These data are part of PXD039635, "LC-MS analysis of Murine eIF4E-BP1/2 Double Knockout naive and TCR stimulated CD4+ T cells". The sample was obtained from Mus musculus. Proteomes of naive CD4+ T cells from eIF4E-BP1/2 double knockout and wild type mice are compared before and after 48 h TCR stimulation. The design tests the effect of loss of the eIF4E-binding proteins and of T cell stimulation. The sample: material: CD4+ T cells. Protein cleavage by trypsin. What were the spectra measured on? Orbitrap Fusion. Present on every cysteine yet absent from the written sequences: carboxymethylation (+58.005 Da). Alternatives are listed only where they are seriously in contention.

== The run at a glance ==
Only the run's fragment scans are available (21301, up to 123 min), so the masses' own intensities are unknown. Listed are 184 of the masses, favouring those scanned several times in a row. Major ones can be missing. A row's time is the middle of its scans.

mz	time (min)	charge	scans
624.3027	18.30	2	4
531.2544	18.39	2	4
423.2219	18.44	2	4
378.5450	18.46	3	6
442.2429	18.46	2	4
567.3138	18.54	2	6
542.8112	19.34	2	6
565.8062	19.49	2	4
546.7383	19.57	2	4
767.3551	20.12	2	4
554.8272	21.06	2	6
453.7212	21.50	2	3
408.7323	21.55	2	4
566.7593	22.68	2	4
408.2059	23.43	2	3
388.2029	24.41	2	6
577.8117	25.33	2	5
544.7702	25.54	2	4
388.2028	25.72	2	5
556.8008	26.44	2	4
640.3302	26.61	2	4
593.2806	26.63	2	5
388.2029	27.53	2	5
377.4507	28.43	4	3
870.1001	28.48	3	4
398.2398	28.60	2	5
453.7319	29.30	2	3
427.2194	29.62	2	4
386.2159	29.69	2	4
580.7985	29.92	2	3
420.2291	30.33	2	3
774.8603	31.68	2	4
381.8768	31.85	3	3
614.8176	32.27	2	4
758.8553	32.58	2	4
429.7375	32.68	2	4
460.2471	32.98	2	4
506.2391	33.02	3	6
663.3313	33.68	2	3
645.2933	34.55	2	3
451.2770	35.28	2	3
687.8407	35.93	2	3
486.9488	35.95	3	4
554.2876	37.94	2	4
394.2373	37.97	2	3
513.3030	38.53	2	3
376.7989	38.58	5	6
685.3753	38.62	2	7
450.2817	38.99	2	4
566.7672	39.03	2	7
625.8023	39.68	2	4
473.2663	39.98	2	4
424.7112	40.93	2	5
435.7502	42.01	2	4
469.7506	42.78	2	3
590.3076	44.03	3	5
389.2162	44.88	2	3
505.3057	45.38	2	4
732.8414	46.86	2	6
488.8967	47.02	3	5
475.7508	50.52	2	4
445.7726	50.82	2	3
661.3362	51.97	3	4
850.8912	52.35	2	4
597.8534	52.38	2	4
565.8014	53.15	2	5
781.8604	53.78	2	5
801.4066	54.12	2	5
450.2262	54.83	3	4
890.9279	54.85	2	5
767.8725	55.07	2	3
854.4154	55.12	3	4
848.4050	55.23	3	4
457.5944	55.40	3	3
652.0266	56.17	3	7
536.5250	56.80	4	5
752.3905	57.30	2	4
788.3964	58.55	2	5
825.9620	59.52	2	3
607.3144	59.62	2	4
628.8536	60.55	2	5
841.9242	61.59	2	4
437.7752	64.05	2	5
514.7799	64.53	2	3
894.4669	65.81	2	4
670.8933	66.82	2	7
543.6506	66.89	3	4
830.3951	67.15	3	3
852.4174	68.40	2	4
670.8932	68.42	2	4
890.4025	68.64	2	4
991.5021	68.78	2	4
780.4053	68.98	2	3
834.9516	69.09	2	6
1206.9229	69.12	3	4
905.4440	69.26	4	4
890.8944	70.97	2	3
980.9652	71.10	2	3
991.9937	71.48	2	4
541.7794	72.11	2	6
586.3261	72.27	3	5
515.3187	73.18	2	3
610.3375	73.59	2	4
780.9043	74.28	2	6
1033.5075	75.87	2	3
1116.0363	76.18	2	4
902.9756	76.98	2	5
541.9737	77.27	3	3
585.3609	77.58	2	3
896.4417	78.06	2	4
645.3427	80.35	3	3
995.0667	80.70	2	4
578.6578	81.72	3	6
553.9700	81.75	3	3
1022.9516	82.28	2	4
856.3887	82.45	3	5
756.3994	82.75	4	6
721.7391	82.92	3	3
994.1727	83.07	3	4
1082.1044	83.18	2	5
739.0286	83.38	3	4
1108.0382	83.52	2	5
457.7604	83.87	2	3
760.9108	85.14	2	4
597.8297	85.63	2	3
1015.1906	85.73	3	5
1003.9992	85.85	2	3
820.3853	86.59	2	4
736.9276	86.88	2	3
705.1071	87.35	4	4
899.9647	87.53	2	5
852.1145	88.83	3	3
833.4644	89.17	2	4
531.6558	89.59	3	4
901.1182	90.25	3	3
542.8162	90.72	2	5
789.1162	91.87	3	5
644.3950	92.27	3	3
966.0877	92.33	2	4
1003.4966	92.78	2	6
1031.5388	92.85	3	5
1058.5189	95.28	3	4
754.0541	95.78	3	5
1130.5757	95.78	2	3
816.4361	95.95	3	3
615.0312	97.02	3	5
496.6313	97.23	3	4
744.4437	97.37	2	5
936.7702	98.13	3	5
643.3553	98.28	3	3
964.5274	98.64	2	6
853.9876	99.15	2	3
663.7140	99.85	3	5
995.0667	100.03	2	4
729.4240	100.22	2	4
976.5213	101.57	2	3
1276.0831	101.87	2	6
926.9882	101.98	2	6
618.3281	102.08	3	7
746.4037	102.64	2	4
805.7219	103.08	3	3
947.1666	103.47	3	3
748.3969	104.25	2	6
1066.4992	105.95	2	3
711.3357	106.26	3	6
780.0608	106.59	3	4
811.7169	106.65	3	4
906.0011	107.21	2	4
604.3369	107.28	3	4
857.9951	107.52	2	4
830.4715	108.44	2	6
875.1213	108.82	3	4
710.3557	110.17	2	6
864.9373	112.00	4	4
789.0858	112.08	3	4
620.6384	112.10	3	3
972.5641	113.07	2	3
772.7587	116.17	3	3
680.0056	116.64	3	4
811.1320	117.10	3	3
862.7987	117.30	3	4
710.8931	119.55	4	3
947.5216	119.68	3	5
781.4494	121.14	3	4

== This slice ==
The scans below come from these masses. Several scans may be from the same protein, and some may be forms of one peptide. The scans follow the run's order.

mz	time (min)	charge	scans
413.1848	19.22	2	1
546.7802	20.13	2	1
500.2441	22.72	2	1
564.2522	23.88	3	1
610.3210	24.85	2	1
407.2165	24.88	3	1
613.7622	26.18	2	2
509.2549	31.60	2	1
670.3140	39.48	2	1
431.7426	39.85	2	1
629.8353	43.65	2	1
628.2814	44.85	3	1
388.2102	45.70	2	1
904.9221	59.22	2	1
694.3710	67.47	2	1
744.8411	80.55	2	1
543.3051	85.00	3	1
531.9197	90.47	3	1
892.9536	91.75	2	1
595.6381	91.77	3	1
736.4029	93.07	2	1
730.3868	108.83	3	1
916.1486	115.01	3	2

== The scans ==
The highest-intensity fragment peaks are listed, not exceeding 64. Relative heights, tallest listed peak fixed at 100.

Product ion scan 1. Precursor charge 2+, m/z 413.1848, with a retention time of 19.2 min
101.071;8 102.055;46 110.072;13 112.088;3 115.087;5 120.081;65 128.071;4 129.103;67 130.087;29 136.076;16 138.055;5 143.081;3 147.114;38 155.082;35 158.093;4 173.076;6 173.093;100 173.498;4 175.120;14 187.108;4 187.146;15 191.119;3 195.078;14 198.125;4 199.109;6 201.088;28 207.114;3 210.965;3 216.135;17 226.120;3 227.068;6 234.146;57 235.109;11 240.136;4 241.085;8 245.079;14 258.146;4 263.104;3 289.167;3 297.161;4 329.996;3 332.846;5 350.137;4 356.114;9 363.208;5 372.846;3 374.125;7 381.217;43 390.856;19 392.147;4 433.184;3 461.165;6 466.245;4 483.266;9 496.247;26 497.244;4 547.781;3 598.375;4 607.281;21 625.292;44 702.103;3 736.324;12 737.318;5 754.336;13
Best candidate: AEEDFSK (99%)
Protein: Bridging integrator 2 (Bin2, D3Z6Q9)
Peak annotations: 102.055: Imm-E, 120.081: Imm-F, 129.103: y(1)-H2O, 130.087: y(1)-NH3, 147.114: y(1), 173.093: a(2), 201.088: b(2), 207.114: internal FS-CO, 216.135: y(2)-H2O, 227.068: internal ED-H2O, 234.146: y(2), 235.109: internal FS, 245.079: internal ED, 263.104: internal DF, 350.137: internal DFS, 356.114: internal EED-H2O, 363.208: y(3)-H2O, 374.125: internal EED, 381.217: y(3), 392.147: internal EDF, 496.247: y(4), 607.281: y(5)-H2O, 625.292: y(5), 736.324: y(6)-H2O, 737.318: y(6)-NH3, 754.336: y(6)

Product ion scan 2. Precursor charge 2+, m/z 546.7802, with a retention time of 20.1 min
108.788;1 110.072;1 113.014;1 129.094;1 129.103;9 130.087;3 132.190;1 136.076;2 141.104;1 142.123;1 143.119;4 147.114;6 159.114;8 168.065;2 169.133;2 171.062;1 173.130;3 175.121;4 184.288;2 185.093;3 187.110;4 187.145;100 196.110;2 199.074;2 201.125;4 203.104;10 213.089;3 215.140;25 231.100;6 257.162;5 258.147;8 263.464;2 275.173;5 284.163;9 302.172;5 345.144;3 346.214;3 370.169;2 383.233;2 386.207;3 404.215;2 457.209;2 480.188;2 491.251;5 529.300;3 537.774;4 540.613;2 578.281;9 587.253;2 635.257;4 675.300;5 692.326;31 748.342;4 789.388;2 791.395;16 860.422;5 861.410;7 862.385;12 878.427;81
Best candidate: TLSVNSSEQK (99%)
Protein: Differentially expressed in FDCP 6 (Def6, Q8C2K1)
Peak annotations: 129.103: y(1)-H2O, 130.087: y(1)-NH3, 147.114: y(1), 159.114: internal SV-CO, 173.130: internal LS-CO, 187.110: internal SV, 187.145: a(2), 201.125: internal LS, 215.140: b(2), 257.162: y(2)-H2O, 258.147: y(2)-NH3, 275.173: y(2), 284.163: b(3)-H2O, 302.172: b(3), 383.233: b(4)-H2O, 386.207: y(3)-H2O, 404.215: y(3), 491.251: y(4), 537.774: precursor-H2O++, 578.281: y(5), 675.300: y(6)-NH3, 692.326: y(6), 791.395: y(7), 860.422: y(8)-H2O, 878.427: y(8)
Probably mixed in: TENLDDEEK (2+), giving 231.100: b(2), 345.144: b(3), 635.257: y(5), 748.342: y(6), 862.385: y(7)

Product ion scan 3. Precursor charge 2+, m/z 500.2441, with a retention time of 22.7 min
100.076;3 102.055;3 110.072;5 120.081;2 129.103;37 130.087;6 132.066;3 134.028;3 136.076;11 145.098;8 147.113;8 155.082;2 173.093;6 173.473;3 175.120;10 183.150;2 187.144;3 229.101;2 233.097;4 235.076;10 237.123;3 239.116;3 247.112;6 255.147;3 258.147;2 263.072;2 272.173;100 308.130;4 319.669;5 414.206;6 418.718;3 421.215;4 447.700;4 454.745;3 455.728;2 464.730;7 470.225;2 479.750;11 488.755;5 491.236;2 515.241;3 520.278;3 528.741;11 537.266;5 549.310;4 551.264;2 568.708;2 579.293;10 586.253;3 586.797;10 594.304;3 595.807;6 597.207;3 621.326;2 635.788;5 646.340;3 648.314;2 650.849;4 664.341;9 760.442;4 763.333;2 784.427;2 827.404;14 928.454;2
Best candidate: ATYDKLCK (99%)
Protein: Small ribosomal subunit protein eS25 (Rps25, P62852)
Peak annotations: 129.103: y(1)-H2O, 130.087: y(1)-NH3, 136.076: Imm-Y, 145.098: a(2), 147.113: y(1), 155.082: b(2)-H2O, 173.093: b(2), 308.130: y(2), 414.206: y(6)++, 421.215: y(3), 455.728: y(7)-H2O++, 464.730: y(7)++, 520.278: internal YDKL, 549.310: y(4), 664.341: y(5), 827.404: y(6), 928.454: y(7)

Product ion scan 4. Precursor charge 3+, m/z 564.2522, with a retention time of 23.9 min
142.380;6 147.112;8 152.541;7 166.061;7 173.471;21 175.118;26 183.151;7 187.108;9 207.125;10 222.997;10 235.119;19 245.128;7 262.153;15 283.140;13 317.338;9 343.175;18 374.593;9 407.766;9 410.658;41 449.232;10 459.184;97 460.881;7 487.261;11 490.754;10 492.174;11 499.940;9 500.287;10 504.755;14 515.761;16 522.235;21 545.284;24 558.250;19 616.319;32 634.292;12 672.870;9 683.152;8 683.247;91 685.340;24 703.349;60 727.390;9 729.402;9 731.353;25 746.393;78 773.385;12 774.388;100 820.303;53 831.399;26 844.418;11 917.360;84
Best candidate: RYPAGASAPHCEMSR (99%)
Protein: Tapasin (Tapbp, Q9R233)
Peak annotations: 175.118: y(1), 207.125: internal PH-CO, 235.119: internal PH, 245.128: y(2)-NH3, 262.153: y(2), 343.175: b(7)-H2O++, 410.658: y(6)++, 459.184: y(7)++, 504.755: b(10)++, 522.235: y(4), 545.284: b(5), 558.250: precursor-H2O+++, 616.319: b(6), 683.247: y(5), 685.340: b(7)-H2O, 703.349: b(7), 746.393: a(8), 774.388: b(8), 820.303: y(6), 917.360: y(7)

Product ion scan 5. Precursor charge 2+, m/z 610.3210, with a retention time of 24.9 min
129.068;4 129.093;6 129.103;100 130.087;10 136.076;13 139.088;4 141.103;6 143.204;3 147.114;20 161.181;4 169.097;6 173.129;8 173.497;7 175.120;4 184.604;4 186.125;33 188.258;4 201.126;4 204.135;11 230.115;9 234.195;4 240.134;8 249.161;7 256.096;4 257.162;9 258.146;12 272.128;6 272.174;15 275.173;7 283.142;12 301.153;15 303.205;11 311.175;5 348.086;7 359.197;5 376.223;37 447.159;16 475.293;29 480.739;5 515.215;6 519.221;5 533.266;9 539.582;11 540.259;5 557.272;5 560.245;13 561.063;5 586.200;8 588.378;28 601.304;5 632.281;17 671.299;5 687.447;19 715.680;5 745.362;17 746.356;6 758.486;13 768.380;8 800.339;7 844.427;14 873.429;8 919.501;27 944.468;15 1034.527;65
Best candidate: GKDCAVIVTQK (99%)
Protein: Proteasome subunit alpha type-6 (Psma6, Q9QUM9)
Peak annotations: 129.103: y(1)-H2O, 130.087: y(1)-NH3, 147.114: y(1), 169.097: b(2)-NH3, 173.129: internal VT-CO, 186.125: b(2), 201.126: internal VT, 230.115: internal TQ, 257.162: y(2)-H2O, 258.146: y(2)-NH3, 275.173: y(2), 283.142: b(3)-H2O, 301.153: b(3), 348.086: internal DCA, 359.197: y(3)-NH3, 376.223: y(3), 447.159: internal DCAV, 475.293: y(4), 588.378: y(5), 632.281: b(6), 687.447: y(6), 745.362: b(7), 758.486: y(7), 844.427: b(8), 919.501: y(8), 1034.527: y(9)

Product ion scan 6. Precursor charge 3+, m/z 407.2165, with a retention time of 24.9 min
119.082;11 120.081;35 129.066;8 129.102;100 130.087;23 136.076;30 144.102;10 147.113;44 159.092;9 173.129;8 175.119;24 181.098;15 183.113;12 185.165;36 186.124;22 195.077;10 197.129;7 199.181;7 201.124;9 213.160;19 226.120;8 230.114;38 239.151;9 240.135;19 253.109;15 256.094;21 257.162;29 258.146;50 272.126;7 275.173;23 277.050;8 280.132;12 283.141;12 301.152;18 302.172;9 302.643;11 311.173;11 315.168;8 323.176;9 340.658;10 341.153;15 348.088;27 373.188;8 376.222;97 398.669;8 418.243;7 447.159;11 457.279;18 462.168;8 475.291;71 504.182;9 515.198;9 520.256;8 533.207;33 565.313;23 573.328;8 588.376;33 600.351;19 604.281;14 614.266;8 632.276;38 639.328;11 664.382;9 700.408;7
The same neutral mass as scan 5, at another charge and at about the same time. The peaks in common include scan 5's b(2), b(3), b(6), y(1), y(2), y(3), y(4) and y(5).
Best candidate: GKDCAVIVTQK (99%)
Protein: Proteasome subunit alpha type-6 (Psma6, Q9QUM9)
Peak annotations: 129.102: y(1)-H2O, 130.087: y(1)-NH3, 147.113: y(1), 173.129: internal VT-CO, 183.113: internal VT-H2O, 185.165: internal VI-CO, 186.124: b(2), 201.124: internal VT, 213.160: internal VI, 230.114: internal TQ, 257.162: y(2)-H2O, 258.146: y(2)-NH3, 275.173: y(2), 277.050: internal DC, 283.141: b(3)-H2O, 301.152: b(3), 348.088: internal DCA, 373.188: b(7)++, 376.222: y(3), 447.159: internal DCAV, 457.279: y(4)-H2O, 462.168: b(4), 475.291: y(4), 515.198: b(5)-H2O, 533.207: b(5), 588.376: y(5), 604.281: a(6), 614.266: b(6)-H2O, 632.276: b(6)

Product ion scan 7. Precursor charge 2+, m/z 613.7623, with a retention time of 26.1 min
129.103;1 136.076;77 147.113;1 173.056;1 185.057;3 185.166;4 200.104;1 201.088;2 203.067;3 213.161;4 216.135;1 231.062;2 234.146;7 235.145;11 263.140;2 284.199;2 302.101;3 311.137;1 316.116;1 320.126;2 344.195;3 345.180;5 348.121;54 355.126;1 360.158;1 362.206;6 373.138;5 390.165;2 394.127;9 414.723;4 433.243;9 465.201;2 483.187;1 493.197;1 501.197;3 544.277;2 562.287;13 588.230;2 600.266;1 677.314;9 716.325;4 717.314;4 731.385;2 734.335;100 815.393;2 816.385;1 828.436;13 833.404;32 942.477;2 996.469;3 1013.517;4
Best candidate: HHMSM(+15.99)WEPR (25%)
Protein: Voltage-dependent R-type calcium channel subunit alpha-1E (Cacna1e, Q61290), if the peptide is right
Peak annotations: 465.201: a(4), 493.197: b(4), 716.325: y(5)-H2O, 717.314: y(5)-NH3, 734.335: y(5)
Probably mixed in: VLANPGNSQVAR (2+), giving 213.161: b(2), 284.199: b(3), 828.436: y(8), 942.477: y(9), 1013.517: y(10)

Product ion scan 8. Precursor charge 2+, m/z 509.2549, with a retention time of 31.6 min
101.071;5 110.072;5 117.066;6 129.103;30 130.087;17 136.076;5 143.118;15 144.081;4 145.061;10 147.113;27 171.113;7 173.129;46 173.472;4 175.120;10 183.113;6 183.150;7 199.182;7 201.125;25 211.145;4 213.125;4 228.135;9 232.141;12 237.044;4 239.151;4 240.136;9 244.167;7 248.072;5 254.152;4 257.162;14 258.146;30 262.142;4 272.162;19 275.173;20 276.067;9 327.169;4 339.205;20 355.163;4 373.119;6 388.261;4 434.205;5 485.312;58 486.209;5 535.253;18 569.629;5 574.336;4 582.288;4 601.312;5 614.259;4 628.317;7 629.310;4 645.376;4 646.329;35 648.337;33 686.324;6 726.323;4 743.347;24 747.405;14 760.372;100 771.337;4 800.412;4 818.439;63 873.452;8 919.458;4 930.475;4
Best candidate: SGINCPIQK (99%)
Protein: NPC intracellular cholesterol transporter 2 (Npc2, Q9Z0J0)
Peak annotations: 101.071: Imm-Q, 117.066: a(2), 129.103: y(1)-H2O, 130.087: y(1)-NH3, 143.118: internal GI-CO, 145.061: b(2), 147.113: y(1), 171.113: internal GI, 183.150: internal PI-CO, 211.145: internal PI, 228.135: internal IN, 240.136: b(3)-H2O, 248.072: internal NC-CO, 257.162: y(2)-H2O, 258.146: b(3), 275.173: y(2), 276.067: internal NC, 339.205: internal PIQ, 355.163: b(4)-NH3, 373.119: internal NCP, 388.261: y(3), 485.312: y(4), 629.310: y(5)-NH3, 646.329: y(5), 726.323: b(7)-NH3, 743.347: b(7), 760.372: y(6), 873.452: y(7), 930.475: y(8)
Probably mixed in: TVAVITSDGR (2+), giving 175.120: y(1), 201.125: b(2), 232.141: y(2), 272.162: b(3), 434.205: y(4), 535.253: y(5), 648.337: y(6), 747.405: y(7), 818.439: y(8)

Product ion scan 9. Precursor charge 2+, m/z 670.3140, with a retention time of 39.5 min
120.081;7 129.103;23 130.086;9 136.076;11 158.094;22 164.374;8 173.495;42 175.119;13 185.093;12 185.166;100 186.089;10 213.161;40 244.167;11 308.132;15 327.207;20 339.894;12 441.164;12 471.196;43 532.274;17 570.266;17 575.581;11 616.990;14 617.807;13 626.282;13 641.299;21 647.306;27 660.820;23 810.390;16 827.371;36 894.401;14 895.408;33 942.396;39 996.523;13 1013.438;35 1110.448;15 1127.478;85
Best candidate: LVNADGEAVYCK (99%)
Protein: Catalase (Cat, P24270)
Peak annotations: 129.103: y(1)-H2O, 130.086: y(1)-NH3, 136.076: Imm-Y, 158.094: internal NA-CO, 185.166: a(2), 186.089: internal NA, 213.161: b(2), 308.132: y(2), 327.207: b(3), 471.196: y(3), 570.266: y(4), 641.299: y(5), 827.371: y(7), 942.396: y(8), 1013.438: y(9), 1110.448: y(10)-NH3, 1127.478: y(10)

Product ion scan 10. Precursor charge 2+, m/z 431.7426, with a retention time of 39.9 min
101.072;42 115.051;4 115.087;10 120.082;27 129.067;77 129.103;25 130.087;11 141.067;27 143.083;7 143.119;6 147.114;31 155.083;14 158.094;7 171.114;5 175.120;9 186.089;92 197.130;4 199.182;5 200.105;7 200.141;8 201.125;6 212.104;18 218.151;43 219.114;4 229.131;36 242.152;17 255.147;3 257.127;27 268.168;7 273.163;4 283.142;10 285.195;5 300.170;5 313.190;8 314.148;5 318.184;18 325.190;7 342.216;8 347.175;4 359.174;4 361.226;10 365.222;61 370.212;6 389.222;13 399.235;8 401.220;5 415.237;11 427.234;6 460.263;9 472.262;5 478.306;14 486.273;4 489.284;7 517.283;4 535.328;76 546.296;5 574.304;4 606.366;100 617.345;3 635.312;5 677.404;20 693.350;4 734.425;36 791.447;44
Best candidate: AGGAAGLFAK (99%)
Protein: Bridging integrator 2 (Bin2, D3Z6Q9)
Peak annotations: 101.072: a(2), 115.051: internal GG, 115.087: internal AA-CO, 120.082: Imm-F, 129.067: b(2), 129.103: y(1)-H2O, 130.087: y(1)-NH3, 143.083: internal AA, 143.119: internal GL-CO, 147.114: y(1), 158.094: a(3), 171.114: internal GL, 186.089: b(3), 200.105: internal GAA, 200.141: y(2)-H2O, 201.125: y(2)-NH3, 218.151: y(2), 219.114: internal FA, 229.131: a(4), 242.152: internal AGL, 257.127: b(4), 268.168: y(5)++, 313.190: internal AAGL, 318.184: internal GLF, 365.222: y(3), 389.222: internal AGLF, 478.306: y(4), 535.328: y(5), 606.366: y(6), 677.404: y(7), 734.425: y(8), 791.447: y(9)

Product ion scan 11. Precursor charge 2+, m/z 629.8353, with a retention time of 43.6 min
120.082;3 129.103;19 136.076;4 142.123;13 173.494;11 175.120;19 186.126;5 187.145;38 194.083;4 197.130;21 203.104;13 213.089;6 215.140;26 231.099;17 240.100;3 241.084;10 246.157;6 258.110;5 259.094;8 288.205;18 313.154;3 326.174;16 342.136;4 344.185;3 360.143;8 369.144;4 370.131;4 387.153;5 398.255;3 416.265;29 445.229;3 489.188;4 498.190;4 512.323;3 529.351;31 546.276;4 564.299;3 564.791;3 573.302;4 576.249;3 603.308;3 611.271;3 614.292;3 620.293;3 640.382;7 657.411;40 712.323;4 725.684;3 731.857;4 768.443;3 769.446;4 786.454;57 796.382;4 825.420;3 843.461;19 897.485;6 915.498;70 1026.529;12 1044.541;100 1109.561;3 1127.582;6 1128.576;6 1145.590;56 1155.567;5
Best candidate: ITEEEQLQLR (99%)
Protein: a variant or close relative of Phosphatidylinositol 4,5-bisphosphate 3-kinase catalytic subunit delta isoform (Pik3cd, O35904)
Peak annotations: 175.120: y(1), 187.145: a(2), 197.130: b(2)-H2O, 203.104: internal TE-CO, 213.089: internal TE-H2O, 215.140: b(2), 231.099: internal TE, 240.100: internal EQ-H2O, 241.084: internal EE-H2O, 258.110: internal EQ, 259.094: internal EE, 288.205: y(2), 326.174: b(3)-H2O, 342.136: internal TEE-H2O, 344.185: b(3), 360.143: internal TEE, 369.144: internal EEQ-H2O, 387.153: internal EEQ, 398.255: y(3)-H2O, 416.265: y(3), 489.188: internal TEEE, 512.323: y(4)-NH3, 529.351: y(4), 564.299: y(9)-H2O++, 564.791: y(9)-NH3++, 573.302: y(9)++, 640.382: y(5)-NH3, 657.411: y(5), 712.323: b(6)-H2O, 768.443: y(6)-H2O, 786.454: y(6), 897.485: y(7)-H2O, 915.498: y(7), 1026.529: y(8)-H2O, 1044.541: y(8), 1127.582: y(9)-H2O, 1128.576: y(9)-H2O isotope, 1145.590: y(9)

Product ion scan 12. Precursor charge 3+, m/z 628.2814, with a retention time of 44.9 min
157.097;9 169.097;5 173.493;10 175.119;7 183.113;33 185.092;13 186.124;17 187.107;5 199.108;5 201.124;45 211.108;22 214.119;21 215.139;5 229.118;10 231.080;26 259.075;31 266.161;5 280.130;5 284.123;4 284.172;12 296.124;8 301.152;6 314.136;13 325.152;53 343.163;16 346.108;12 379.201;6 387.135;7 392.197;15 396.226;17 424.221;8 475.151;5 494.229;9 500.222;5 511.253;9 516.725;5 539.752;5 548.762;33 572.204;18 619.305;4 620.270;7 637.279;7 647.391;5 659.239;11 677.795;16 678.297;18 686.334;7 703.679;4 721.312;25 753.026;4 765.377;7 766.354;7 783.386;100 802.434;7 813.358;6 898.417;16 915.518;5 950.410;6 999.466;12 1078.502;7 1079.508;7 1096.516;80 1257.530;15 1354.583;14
Best candidate: EVNVSPCPTDPCQLHK (99%)
Protein: NPC intracellular cholesterol transporter 2 (Npc2, Q9Z0J0)
Peak annotations: 157.097: internal SP-CO, 169.097: internal VS-H2O, 185.092: internal SP, 186.124: internal VN-CO, 187.107: internal VS, 199.108: internal PT, 201.124: a(2), 211.108: b(2)-H2O, 214.119: internal VN, 229.118: b(2), 231.080: internal PC-CO, 259.075: internal PC, 266.161: y(2)-H2O, 284.172: y(2), 296.124: internal PTD-H2O, 301.152: internal NVS, 314.136: internal PTD, 325.152: b(3)-H2O, 343.163: b(3), 346.108: internal SPC, 387.135: internal PCQ, 392.197: y(6)++, 424.221: b(4)-H2O, 475.151: internal CPTD, 500.222: internal PCQL, 511.253: b(5)-H2O, 539.752: y(9)-H2O++, 548.762: y(9)++, 572.204: internal PCPTD, 637.279: internal PCQLH, 677.795: y(11)++, 678.297: y(11)++ isotope, 686.334: y(5), 721.312: y(12)++, 766.354: y(6)-NH3, 783.386: y(6), 898.417: y(7), 999.466: y(8), 1078.502: y(9)-H2O, 1079.508: y(9)-H2O isotope, 1096.516: y(9), 1257.530: y(10), 1354.583: y(11)

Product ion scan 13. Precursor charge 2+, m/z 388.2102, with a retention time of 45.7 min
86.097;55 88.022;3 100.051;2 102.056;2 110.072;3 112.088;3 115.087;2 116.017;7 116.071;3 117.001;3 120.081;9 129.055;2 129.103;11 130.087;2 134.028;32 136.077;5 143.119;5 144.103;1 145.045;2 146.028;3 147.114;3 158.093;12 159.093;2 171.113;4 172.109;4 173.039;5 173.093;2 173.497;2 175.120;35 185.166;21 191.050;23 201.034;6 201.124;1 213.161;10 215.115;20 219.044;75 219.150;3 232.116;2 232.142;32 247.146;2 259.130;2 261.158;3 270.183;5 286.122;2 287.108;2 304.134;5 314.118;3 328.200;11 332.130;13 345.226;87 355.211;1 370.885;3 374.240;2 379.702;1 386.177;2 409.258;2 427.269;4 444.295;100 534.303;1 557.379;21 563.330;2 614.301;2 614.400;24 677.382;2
Best candidate: CGLVIGR (99%)
Protein: Far upstream element-binding protein 2 (Khsrp, Q3U0V1)
Peak annotations: 86.097: Imm-L/I, 112.088: Imm-R-NH3, 134.028: a(1), 143.119: internal GL-CO, 158.093: y(1)-NH3, 171.113: internal GL, 175.120: y(1), 185.166: internal LV-CO, 191.050: a(2), 201.034: b(2)-H2O, 213.161: internal LV, 215.115: y(2)-NH3, 219.044: b(2), 232.142: y(2), 270.183: internal GLV, 304.134: a(3), 314.118: b(3)-H2O, 328.200: y(3)-NH3, 332.130: b(3), 345.226: y(3), 379.702: precursor-NH3++, 427.269: y(4)-NH3, 444.295: y(4), 557.379: y(5), 614.400: y(6)

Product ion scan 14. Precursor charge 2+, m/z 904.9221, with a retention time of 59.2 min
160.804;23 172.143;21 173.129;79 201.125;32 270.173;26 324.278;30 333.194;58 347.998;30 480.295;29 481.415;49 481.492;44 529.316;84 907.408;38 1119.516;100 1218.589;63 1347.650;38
Best candidate: TVSSSEVNVCSEPVWK (90%)
Protein: Phosphatidylinositol 4,5-bisphosphate 3-kinase catalytic subunit delta isoform (Pik3cd, O35904)
Peak annotations: 173.129: a(2), 201.125: b(2), 333.194: y(2), 529.316: y(4), 1119.516: y(9), 1218.589: y(10)

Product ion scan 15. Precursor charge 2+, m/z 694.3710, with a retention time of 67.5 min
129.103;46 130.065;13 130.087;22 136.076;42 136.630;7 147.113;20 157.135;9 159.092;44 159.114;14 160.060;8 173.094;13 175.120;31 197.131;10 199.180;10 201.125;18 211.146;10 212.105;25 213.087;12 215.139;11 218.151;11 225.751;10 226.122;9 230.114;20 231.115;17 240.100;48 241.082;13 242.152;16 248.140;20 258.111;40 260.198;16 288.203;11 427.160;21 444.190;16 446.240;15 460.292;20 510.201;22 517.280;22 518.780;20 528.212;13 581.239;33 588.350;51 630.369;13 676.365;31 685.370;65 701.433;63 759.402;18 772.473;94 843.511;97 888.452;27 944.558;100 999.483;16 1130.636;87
Best candidate: QEWTAAIQTAIR (99%)
Protein: Differentially expressed in FDCP 6 (Def6, Q8C2K1)
Peak annotations: 159.092: Imm-W, 173.094: internal TA, 175.120: y(1), 230.114: a(2), 240.100: b(2)-H2O, 241.082: b(2)-NH3, 242.152: internal IQ, 258.111: b(2), 288.203: y(2), 427.160: b(3)-NH3, 444.190: b(3), 460.292: y(4), 528.212: b(4)-NH3, 588.350: y(5), 685.370: precursor-H2O++, 701.433: y(6), 772.473: y(7), 843.511: y(8), 944.558: y(9), 1130.636: y(10)

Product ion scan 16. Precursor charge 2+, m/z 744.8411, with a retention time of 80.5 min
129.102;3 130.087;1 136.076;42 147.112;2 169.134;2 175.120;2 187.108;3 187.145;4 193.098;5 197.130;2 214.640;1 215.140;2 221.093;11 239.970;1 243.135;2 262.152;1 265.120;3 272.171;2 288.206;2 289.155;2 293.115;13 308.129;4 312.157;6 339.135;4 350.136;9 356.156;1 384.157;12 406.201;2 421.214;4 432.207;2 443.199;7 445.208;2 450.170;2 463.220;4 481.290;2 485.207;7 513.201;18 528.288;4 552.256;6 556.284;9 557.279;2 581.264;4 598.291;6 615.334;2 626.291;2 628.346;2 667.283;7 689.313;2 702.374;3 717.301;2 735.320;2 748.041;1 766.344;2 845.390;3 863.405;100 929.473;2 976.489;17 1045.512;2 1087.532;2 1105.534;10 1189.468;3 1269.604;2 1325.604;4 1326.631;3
Best candidate: YGYEIPVDMLCK (99%)
Protein: Proteasome subunit alpha type-6 (Psma6, Q9QUM9)
Peak annotations: 129.102: y(1)-H2O, 130.087: y(1)-NH3, 136.076: Imm-Y, 147.112: y(1), 169.134: internal PV-CO, 193.098: a(2), 197.130: internal PV, 215.140: internal EI-CO, 221.093: b(2), 243.135: internal EI, 265.120: internal YE-CO, 293.115: internal YE, 308.129: y(2), 312.157: internal PVD, 350.136: internal GYE, 384.157: b(3), 406.201: internal YEI, 421.214: y(3), 432.207: y(7)++, 443.199: internal PVDM, 463.220: internal GYEI, 485.207: a(4), 513.201: b(4), 552.256: y(4), 556.284: internal PVDML, 598.291: a(5), 626.291: b(5), 667.283: y(5), 717.301: internal PVDMLC, 845.390: y(7)-H2O, 863.405: y(7), 976.489: y(8), 1087.532: y(9)-H2O, 1105.534: y(9)

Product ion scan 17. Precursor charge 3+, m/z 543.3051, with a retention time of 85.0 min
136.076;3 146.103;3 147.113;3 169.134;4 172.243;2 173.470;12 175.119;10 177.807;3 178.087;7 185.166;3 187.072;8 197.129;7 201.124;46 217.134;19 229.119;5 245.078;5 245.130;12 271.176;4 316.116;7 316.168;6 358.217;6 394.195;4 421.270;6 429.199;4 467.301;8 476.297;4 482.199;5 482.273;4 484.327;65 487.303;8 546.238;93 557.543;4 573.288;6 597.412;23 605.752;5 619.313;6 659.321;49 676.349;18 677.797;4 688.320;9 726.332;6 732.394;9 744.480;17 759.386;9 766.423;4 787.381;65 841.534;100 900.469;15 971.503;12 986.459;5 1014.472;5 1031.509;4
Best candidate: RLCDIQPFLPVLR (99%)
Protein: Phosphatidylinositol 4,5-bisphosphate 3-kinase catalytic subunit delta isoform (Pik3cd, O35904)
Peak annotations: 169.134: internal PV-CO, 175.119: y(1), 197.129: internal PV, 201.124: internal DI-CO, 217.134: internal PF-CO, 229.119: internal DI, 245.130: internal PF, 271.176: y(2)-NH3, 358.217: internal PFL, 394.195: b(6)++, 421.270: y(7)++, 467.301: y(4)-NH3, 484.327: y(4), 546.238: b(4), 597.412: y(5), 659.321: b(5), 744.480: y(6), 759.386: a(6), 787.381: b(6), 841.534: y(7), 1014.472: b(8)-NH3, 1031.509: b(8)

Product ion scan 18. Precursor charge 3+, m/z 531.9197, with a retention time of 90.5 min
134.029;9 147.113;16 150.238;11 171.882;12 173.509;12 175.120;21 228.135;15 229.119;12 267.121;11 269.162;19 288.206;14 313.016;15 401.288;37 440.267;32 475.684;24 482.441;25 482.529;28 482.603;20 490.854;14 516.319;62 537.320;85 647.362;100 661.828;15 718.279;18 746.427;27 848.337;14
Best candidate: VQQACEMVMDILR (99%)
Protein: Far upstream element-binding protein 2 (Khsrp, Q3U0V1)
Peak annotations: 175.120: y(1), 228.135: b(2), 229.119: internal DI, 288.206: y(2), 401.288: y(3), 516.319: y(4), 647.362: y(5), 746.427: y(6), 848.337: b(7)

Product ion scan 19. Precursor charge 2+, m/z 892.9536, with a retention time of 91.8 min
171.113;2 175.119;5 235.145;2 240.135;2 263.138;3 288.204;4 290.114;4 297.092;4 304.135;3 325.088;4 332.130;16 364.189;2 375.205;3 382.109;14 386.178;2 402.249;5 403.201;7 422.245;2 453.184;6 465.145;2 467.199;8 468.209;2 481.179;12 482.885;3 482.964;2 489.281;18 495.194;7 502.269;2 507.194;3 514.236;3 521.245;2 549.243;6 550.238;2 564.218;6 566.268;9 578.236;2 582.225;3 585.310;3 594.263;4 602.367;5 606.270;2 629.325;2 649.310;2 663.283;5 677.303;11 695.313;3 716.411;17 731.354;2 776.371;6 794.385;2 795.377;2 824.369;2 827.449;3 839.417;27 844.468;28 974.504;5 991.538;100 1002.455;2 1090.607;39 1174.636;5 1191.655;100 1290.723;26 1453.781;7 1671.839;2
Best candidate: IGCYVTVFQNISNLR (99%)
Protein: Bridging integrator 2 (Bin2, D3Z6Q9)
Peak annotations: 171.113: b(2), 175.119: y(1), 235.145: internal YV-CO, 263.138: internal YV, 288.204: y(2), 297.092: internal CY-CO, 304.135: a(3), 325.088: internal CY, 332.130: b(3), 364.189: internal YVT, 375.205: internal VFQ, 382.109: internal GCY, 402.249: y(3), 467.199: a(4), 481.179: internal GCYV, 489.281: y(4), 495.194: b(4), 566.268: a(5), 594.263: b(5), 602.367: y(5), 677.303: b(6)-H2O, 695.313: b(6), 716.411: y(6), 776.371: b(7)-H2O, 794.385: b(7), 827.449: y(7)-NH3, 844.468: y(7), 974.504: y(8)-NH3, 991.538: y(8), 1090.607: y(9), 1174.636: y(10)-NH3, 1191.655: y(10), 1290.723: y(11), 1453.781: y(12), 1671.839: y(14)

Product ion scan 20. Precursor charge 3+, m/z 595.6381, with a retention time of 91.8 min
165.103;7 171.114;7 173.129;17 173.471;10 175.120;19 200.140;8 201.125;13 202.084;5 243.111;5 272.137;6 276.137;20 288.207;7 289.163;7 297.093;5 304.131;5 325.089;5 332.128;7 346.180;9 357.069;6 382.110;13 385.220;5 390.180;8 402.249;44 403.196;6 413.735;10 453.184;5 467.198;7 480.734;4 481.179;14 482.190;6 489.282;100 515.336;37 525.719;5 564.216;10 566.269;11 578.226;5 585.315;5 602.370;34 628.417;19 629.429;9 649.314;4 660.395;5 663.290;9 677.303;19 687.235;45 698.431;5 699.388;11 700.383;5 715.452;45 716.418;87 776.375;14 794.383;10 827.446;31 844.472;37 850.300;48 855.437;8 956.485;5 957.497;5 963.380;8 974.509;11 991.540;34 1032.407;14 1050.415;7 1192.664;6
The same neutral mass as scan 19, at another charge and at about the same time. The peaks in common include scan 19's y(1), y(2), y(3), y(4), y(5), y(6), y(7) and y(8).
Best candidate: IGCYVTVFQNISNLR (99%)
Protein: Bridging integrator 2 (Bin2, D3Z6Q9)
Peak annotations: 171.114: b(2), 173.129: internal VT-CO, 175.120: y(1), 201.125: internal VT, 202.084: internal SN, 243.111: internal QN, 276.137: internal FQ, 288.207: y(2), 297.093: internal CY-CO, 304.131: a(3), 325.089: internal CY, 332.128: b(3), 382.110: internal GCY, 385.220: y(3)-NH3, 390.180: internal FQN, 402.249: y(3), 413.735: y(7)-H2O++, 481.179: internal GCYV, 489.282: y(4), 602.370: y(5), 677.303: b(6)-H2O, 699.388: y(6)-NH3, 716.418: y(6), 776.375: b(7)-H2O, 794.383: b(7), 827.446: y(7)-NH3, 844.472: y(7), 974.509: y(8)-NH3, 991.540: y(8)

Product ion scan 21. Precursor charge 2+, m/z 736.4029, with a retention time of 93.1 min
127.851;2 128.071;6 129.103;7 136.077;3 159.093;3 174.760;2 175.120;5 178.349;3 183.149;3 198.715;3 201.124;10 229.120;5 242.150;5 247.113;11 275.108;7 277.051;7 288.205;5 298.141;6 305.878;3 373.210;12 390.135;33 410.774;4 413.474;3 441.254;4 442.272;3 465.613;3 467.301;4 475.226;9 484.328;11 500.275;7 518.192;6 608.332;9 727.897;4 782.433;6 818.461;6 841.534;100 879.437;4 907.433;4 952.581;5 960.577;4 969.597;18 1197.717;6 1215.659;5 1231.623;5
Relative to scan 17, the neutral mass is about 156.10 Da lighter. The peaks in common include scan 17's y(1), y(4) and y(7). Shifted by that mass: that scan's b(4) to 390.135 (b(3) here).
Best candidate: LCDIQPFLPVLR (99%)
Protein: Phosphatidylinositol 4,5-bisphosphate 3-kinase catalytic subunit delta isoform (Pik3cd, O35904)
Peak annotations: 175.120: y(1), 201.124: internal DI-CO, 229.120: internal DI, 242.150: internal IQ, 247.113: a(2), 275.108: b(2), 277.051: internal CD, 288.205: y(2), 390.135: b(3), 467.301: y(4)-NH3, 484.328: y(4), 518.192: internal CDIQ, 727.897: precursor-NH3++, 841.534: y(7), 969.597: y(8), 1197.717: y(10)

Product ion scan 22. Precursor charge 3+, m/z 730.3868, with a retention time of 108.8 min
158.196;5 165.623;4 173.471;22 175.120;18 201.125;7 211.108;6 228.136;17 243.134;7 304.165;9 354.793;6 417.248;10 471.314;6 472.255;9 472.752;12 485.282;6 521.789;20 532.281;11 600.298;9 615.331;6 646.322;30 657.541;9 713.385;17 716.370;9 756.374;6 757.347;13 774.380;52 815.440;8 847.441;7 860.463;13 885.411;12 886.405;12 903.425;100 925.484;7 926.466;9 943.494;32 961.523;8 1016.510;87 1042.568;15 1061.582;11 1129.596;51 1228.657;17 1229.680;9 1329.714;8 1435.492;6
Best candidate: VQSGLDLFTVLLEQNDLER (99%)
Protein: FAS-associated death domain protein (Fadd, Q61160)
Peak annotations: 175.120: y(1), 201.125: internal TV, 211.108: b(2)-NH3, 228.136: b(2), 243.134: internal LE, 304.165: y(2), 417.248: y(3), 485.282: b(5), 532.281: y(4), 600.298: b(6), 646.322: y(5), 713.385: b(7), 756.374: y(6)-H2O, 757.347: y(6)-NH3, 774.380: y(6), 860.463: b(8), 885.411: y(7)-H2O, 886.405: y(7)-NH3, 903.425: y(7), 943.494: b(9)-H2O, 1016.510: y(8), 1042.568: b(10)-H2O, 1129.596: y(9), 1228.657: y(10), 1329.714: y(11)

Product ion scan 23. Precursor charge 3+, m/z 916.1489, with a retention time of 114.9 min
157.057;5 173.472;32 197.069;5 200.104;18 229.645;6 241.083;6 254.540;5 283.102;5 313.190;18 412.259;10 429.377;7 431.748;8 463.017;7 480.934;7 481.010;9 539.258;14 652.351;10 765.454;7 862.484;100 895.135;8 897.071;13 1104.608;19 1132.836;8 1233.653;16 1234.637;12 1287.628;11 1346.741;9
Best candidate: AQIVFEDLNQELLEELPILYNSR (90%)
Protein: Bridging integrator 2 (Bin2, D3Z6Q9)
Peak annotations: 200.104: b(2), 313.190: b(3), 412.259: b(4), 431.748: y(7)++, 539.258: y(4), 652.351: y(5), 862.484: y(7), 1104.608: y(9), 1233.653: y(10), 1287.628: b(11), 1346.741: y(11)

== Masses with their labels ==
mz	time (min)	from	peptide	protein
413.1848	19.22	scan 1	AEEDFSK	Bin2
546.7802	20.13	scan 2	TLSVNSSEQK	Def6
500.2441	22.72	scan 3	ATYDKLCK	Rps25
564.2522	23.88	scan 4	RYPAGASAPHCEMSR	Tapbp
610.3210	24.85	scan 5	GKDCAVIVTQK	Psma6
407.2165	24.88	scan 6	GKDCAVIVTQK	Psma6
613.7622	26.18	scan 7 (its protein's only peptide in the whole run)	HHMSM(+15.99)WEPR (only a guess)	Cacna1e, if the peptide is right (rests on one peptide)
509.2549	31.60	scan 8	SGINCPIQK	Npc2
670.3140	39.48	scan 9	LVNADGEAVYCK	Cat
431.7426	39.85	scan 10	AGGAAGLFAK	Bin2
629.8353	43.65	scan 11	ITEEEQLQLR	a variant or close relative of Pik3cd
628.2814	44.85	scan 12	EVNVSPCPTDPCQLHK	Npc2
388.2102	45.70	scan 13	CGLVIGR	Khsrp
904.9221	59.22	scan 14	TVSSSEVNVCSEPVWK	Pik3cd
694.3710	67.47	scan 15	QEWTAAIQTAIR	Def6
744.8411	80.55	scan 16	YGYEIPVDMLCK	Psma6
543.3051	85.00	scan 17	RLCDIQPFLPVLR	Pik3cd
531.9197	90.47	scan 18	VQQACEMVMDILR	Khsrp
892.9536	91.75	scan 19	IGCYVTVFQNISNLR	Bin2
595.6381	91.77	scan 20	IGCYVTVFQNISNLR	Bin2
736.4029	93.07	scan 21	LCDIQPFLPVLR	Pik3cd
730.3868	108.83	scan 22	VQSGLDLFTVLLEQNDLER	Fadd
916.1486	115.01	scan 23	AQIVFEDLNQELLEELPILYNSR	Bin2

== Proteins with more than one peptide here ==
- Scans 1, 10, 19, 20 and 23: 4 peptides of Bridging integrator 2 (Bin2, D3Z6Q9). These scans cover residues 6-15 and 173-217 of its 489 residues.
- Scans 2 and 15: 2 peptides of Differentially expressed in FDCP 6 (Def6, Q8C2K1). These scans cover residues 301-312 and 595-604 of its 630 residues.
- Scans 5, 6 and 16: 2 peptides of Proteasome subunit alpha type-6 (Psma6, Q9QUM9). These scans cover residues 44-54 and 105-116 of its 246 residues.
- Scans 8 and 12: 2 peptides of NPC intracellular cholesterol transporter 2 (Npc2, Q9Z0J0). These scans cover residues 36-51 and 95-103 of its 149 residues.
- Scans 11, 14, 17 and 21: 4 peptides of Phosphatidylinositol 4,5-bisphosphate 3-kinase catalytic subunit delta isoform (Pik3cd, O35904) or of its close relatives.
- Scans 13 and 18: 2 peptides of Far upstream element-binding protein 2 (Khsrp, Q3U0V1). These scans cover residues 293-305 and 437-443 of its 748 residues.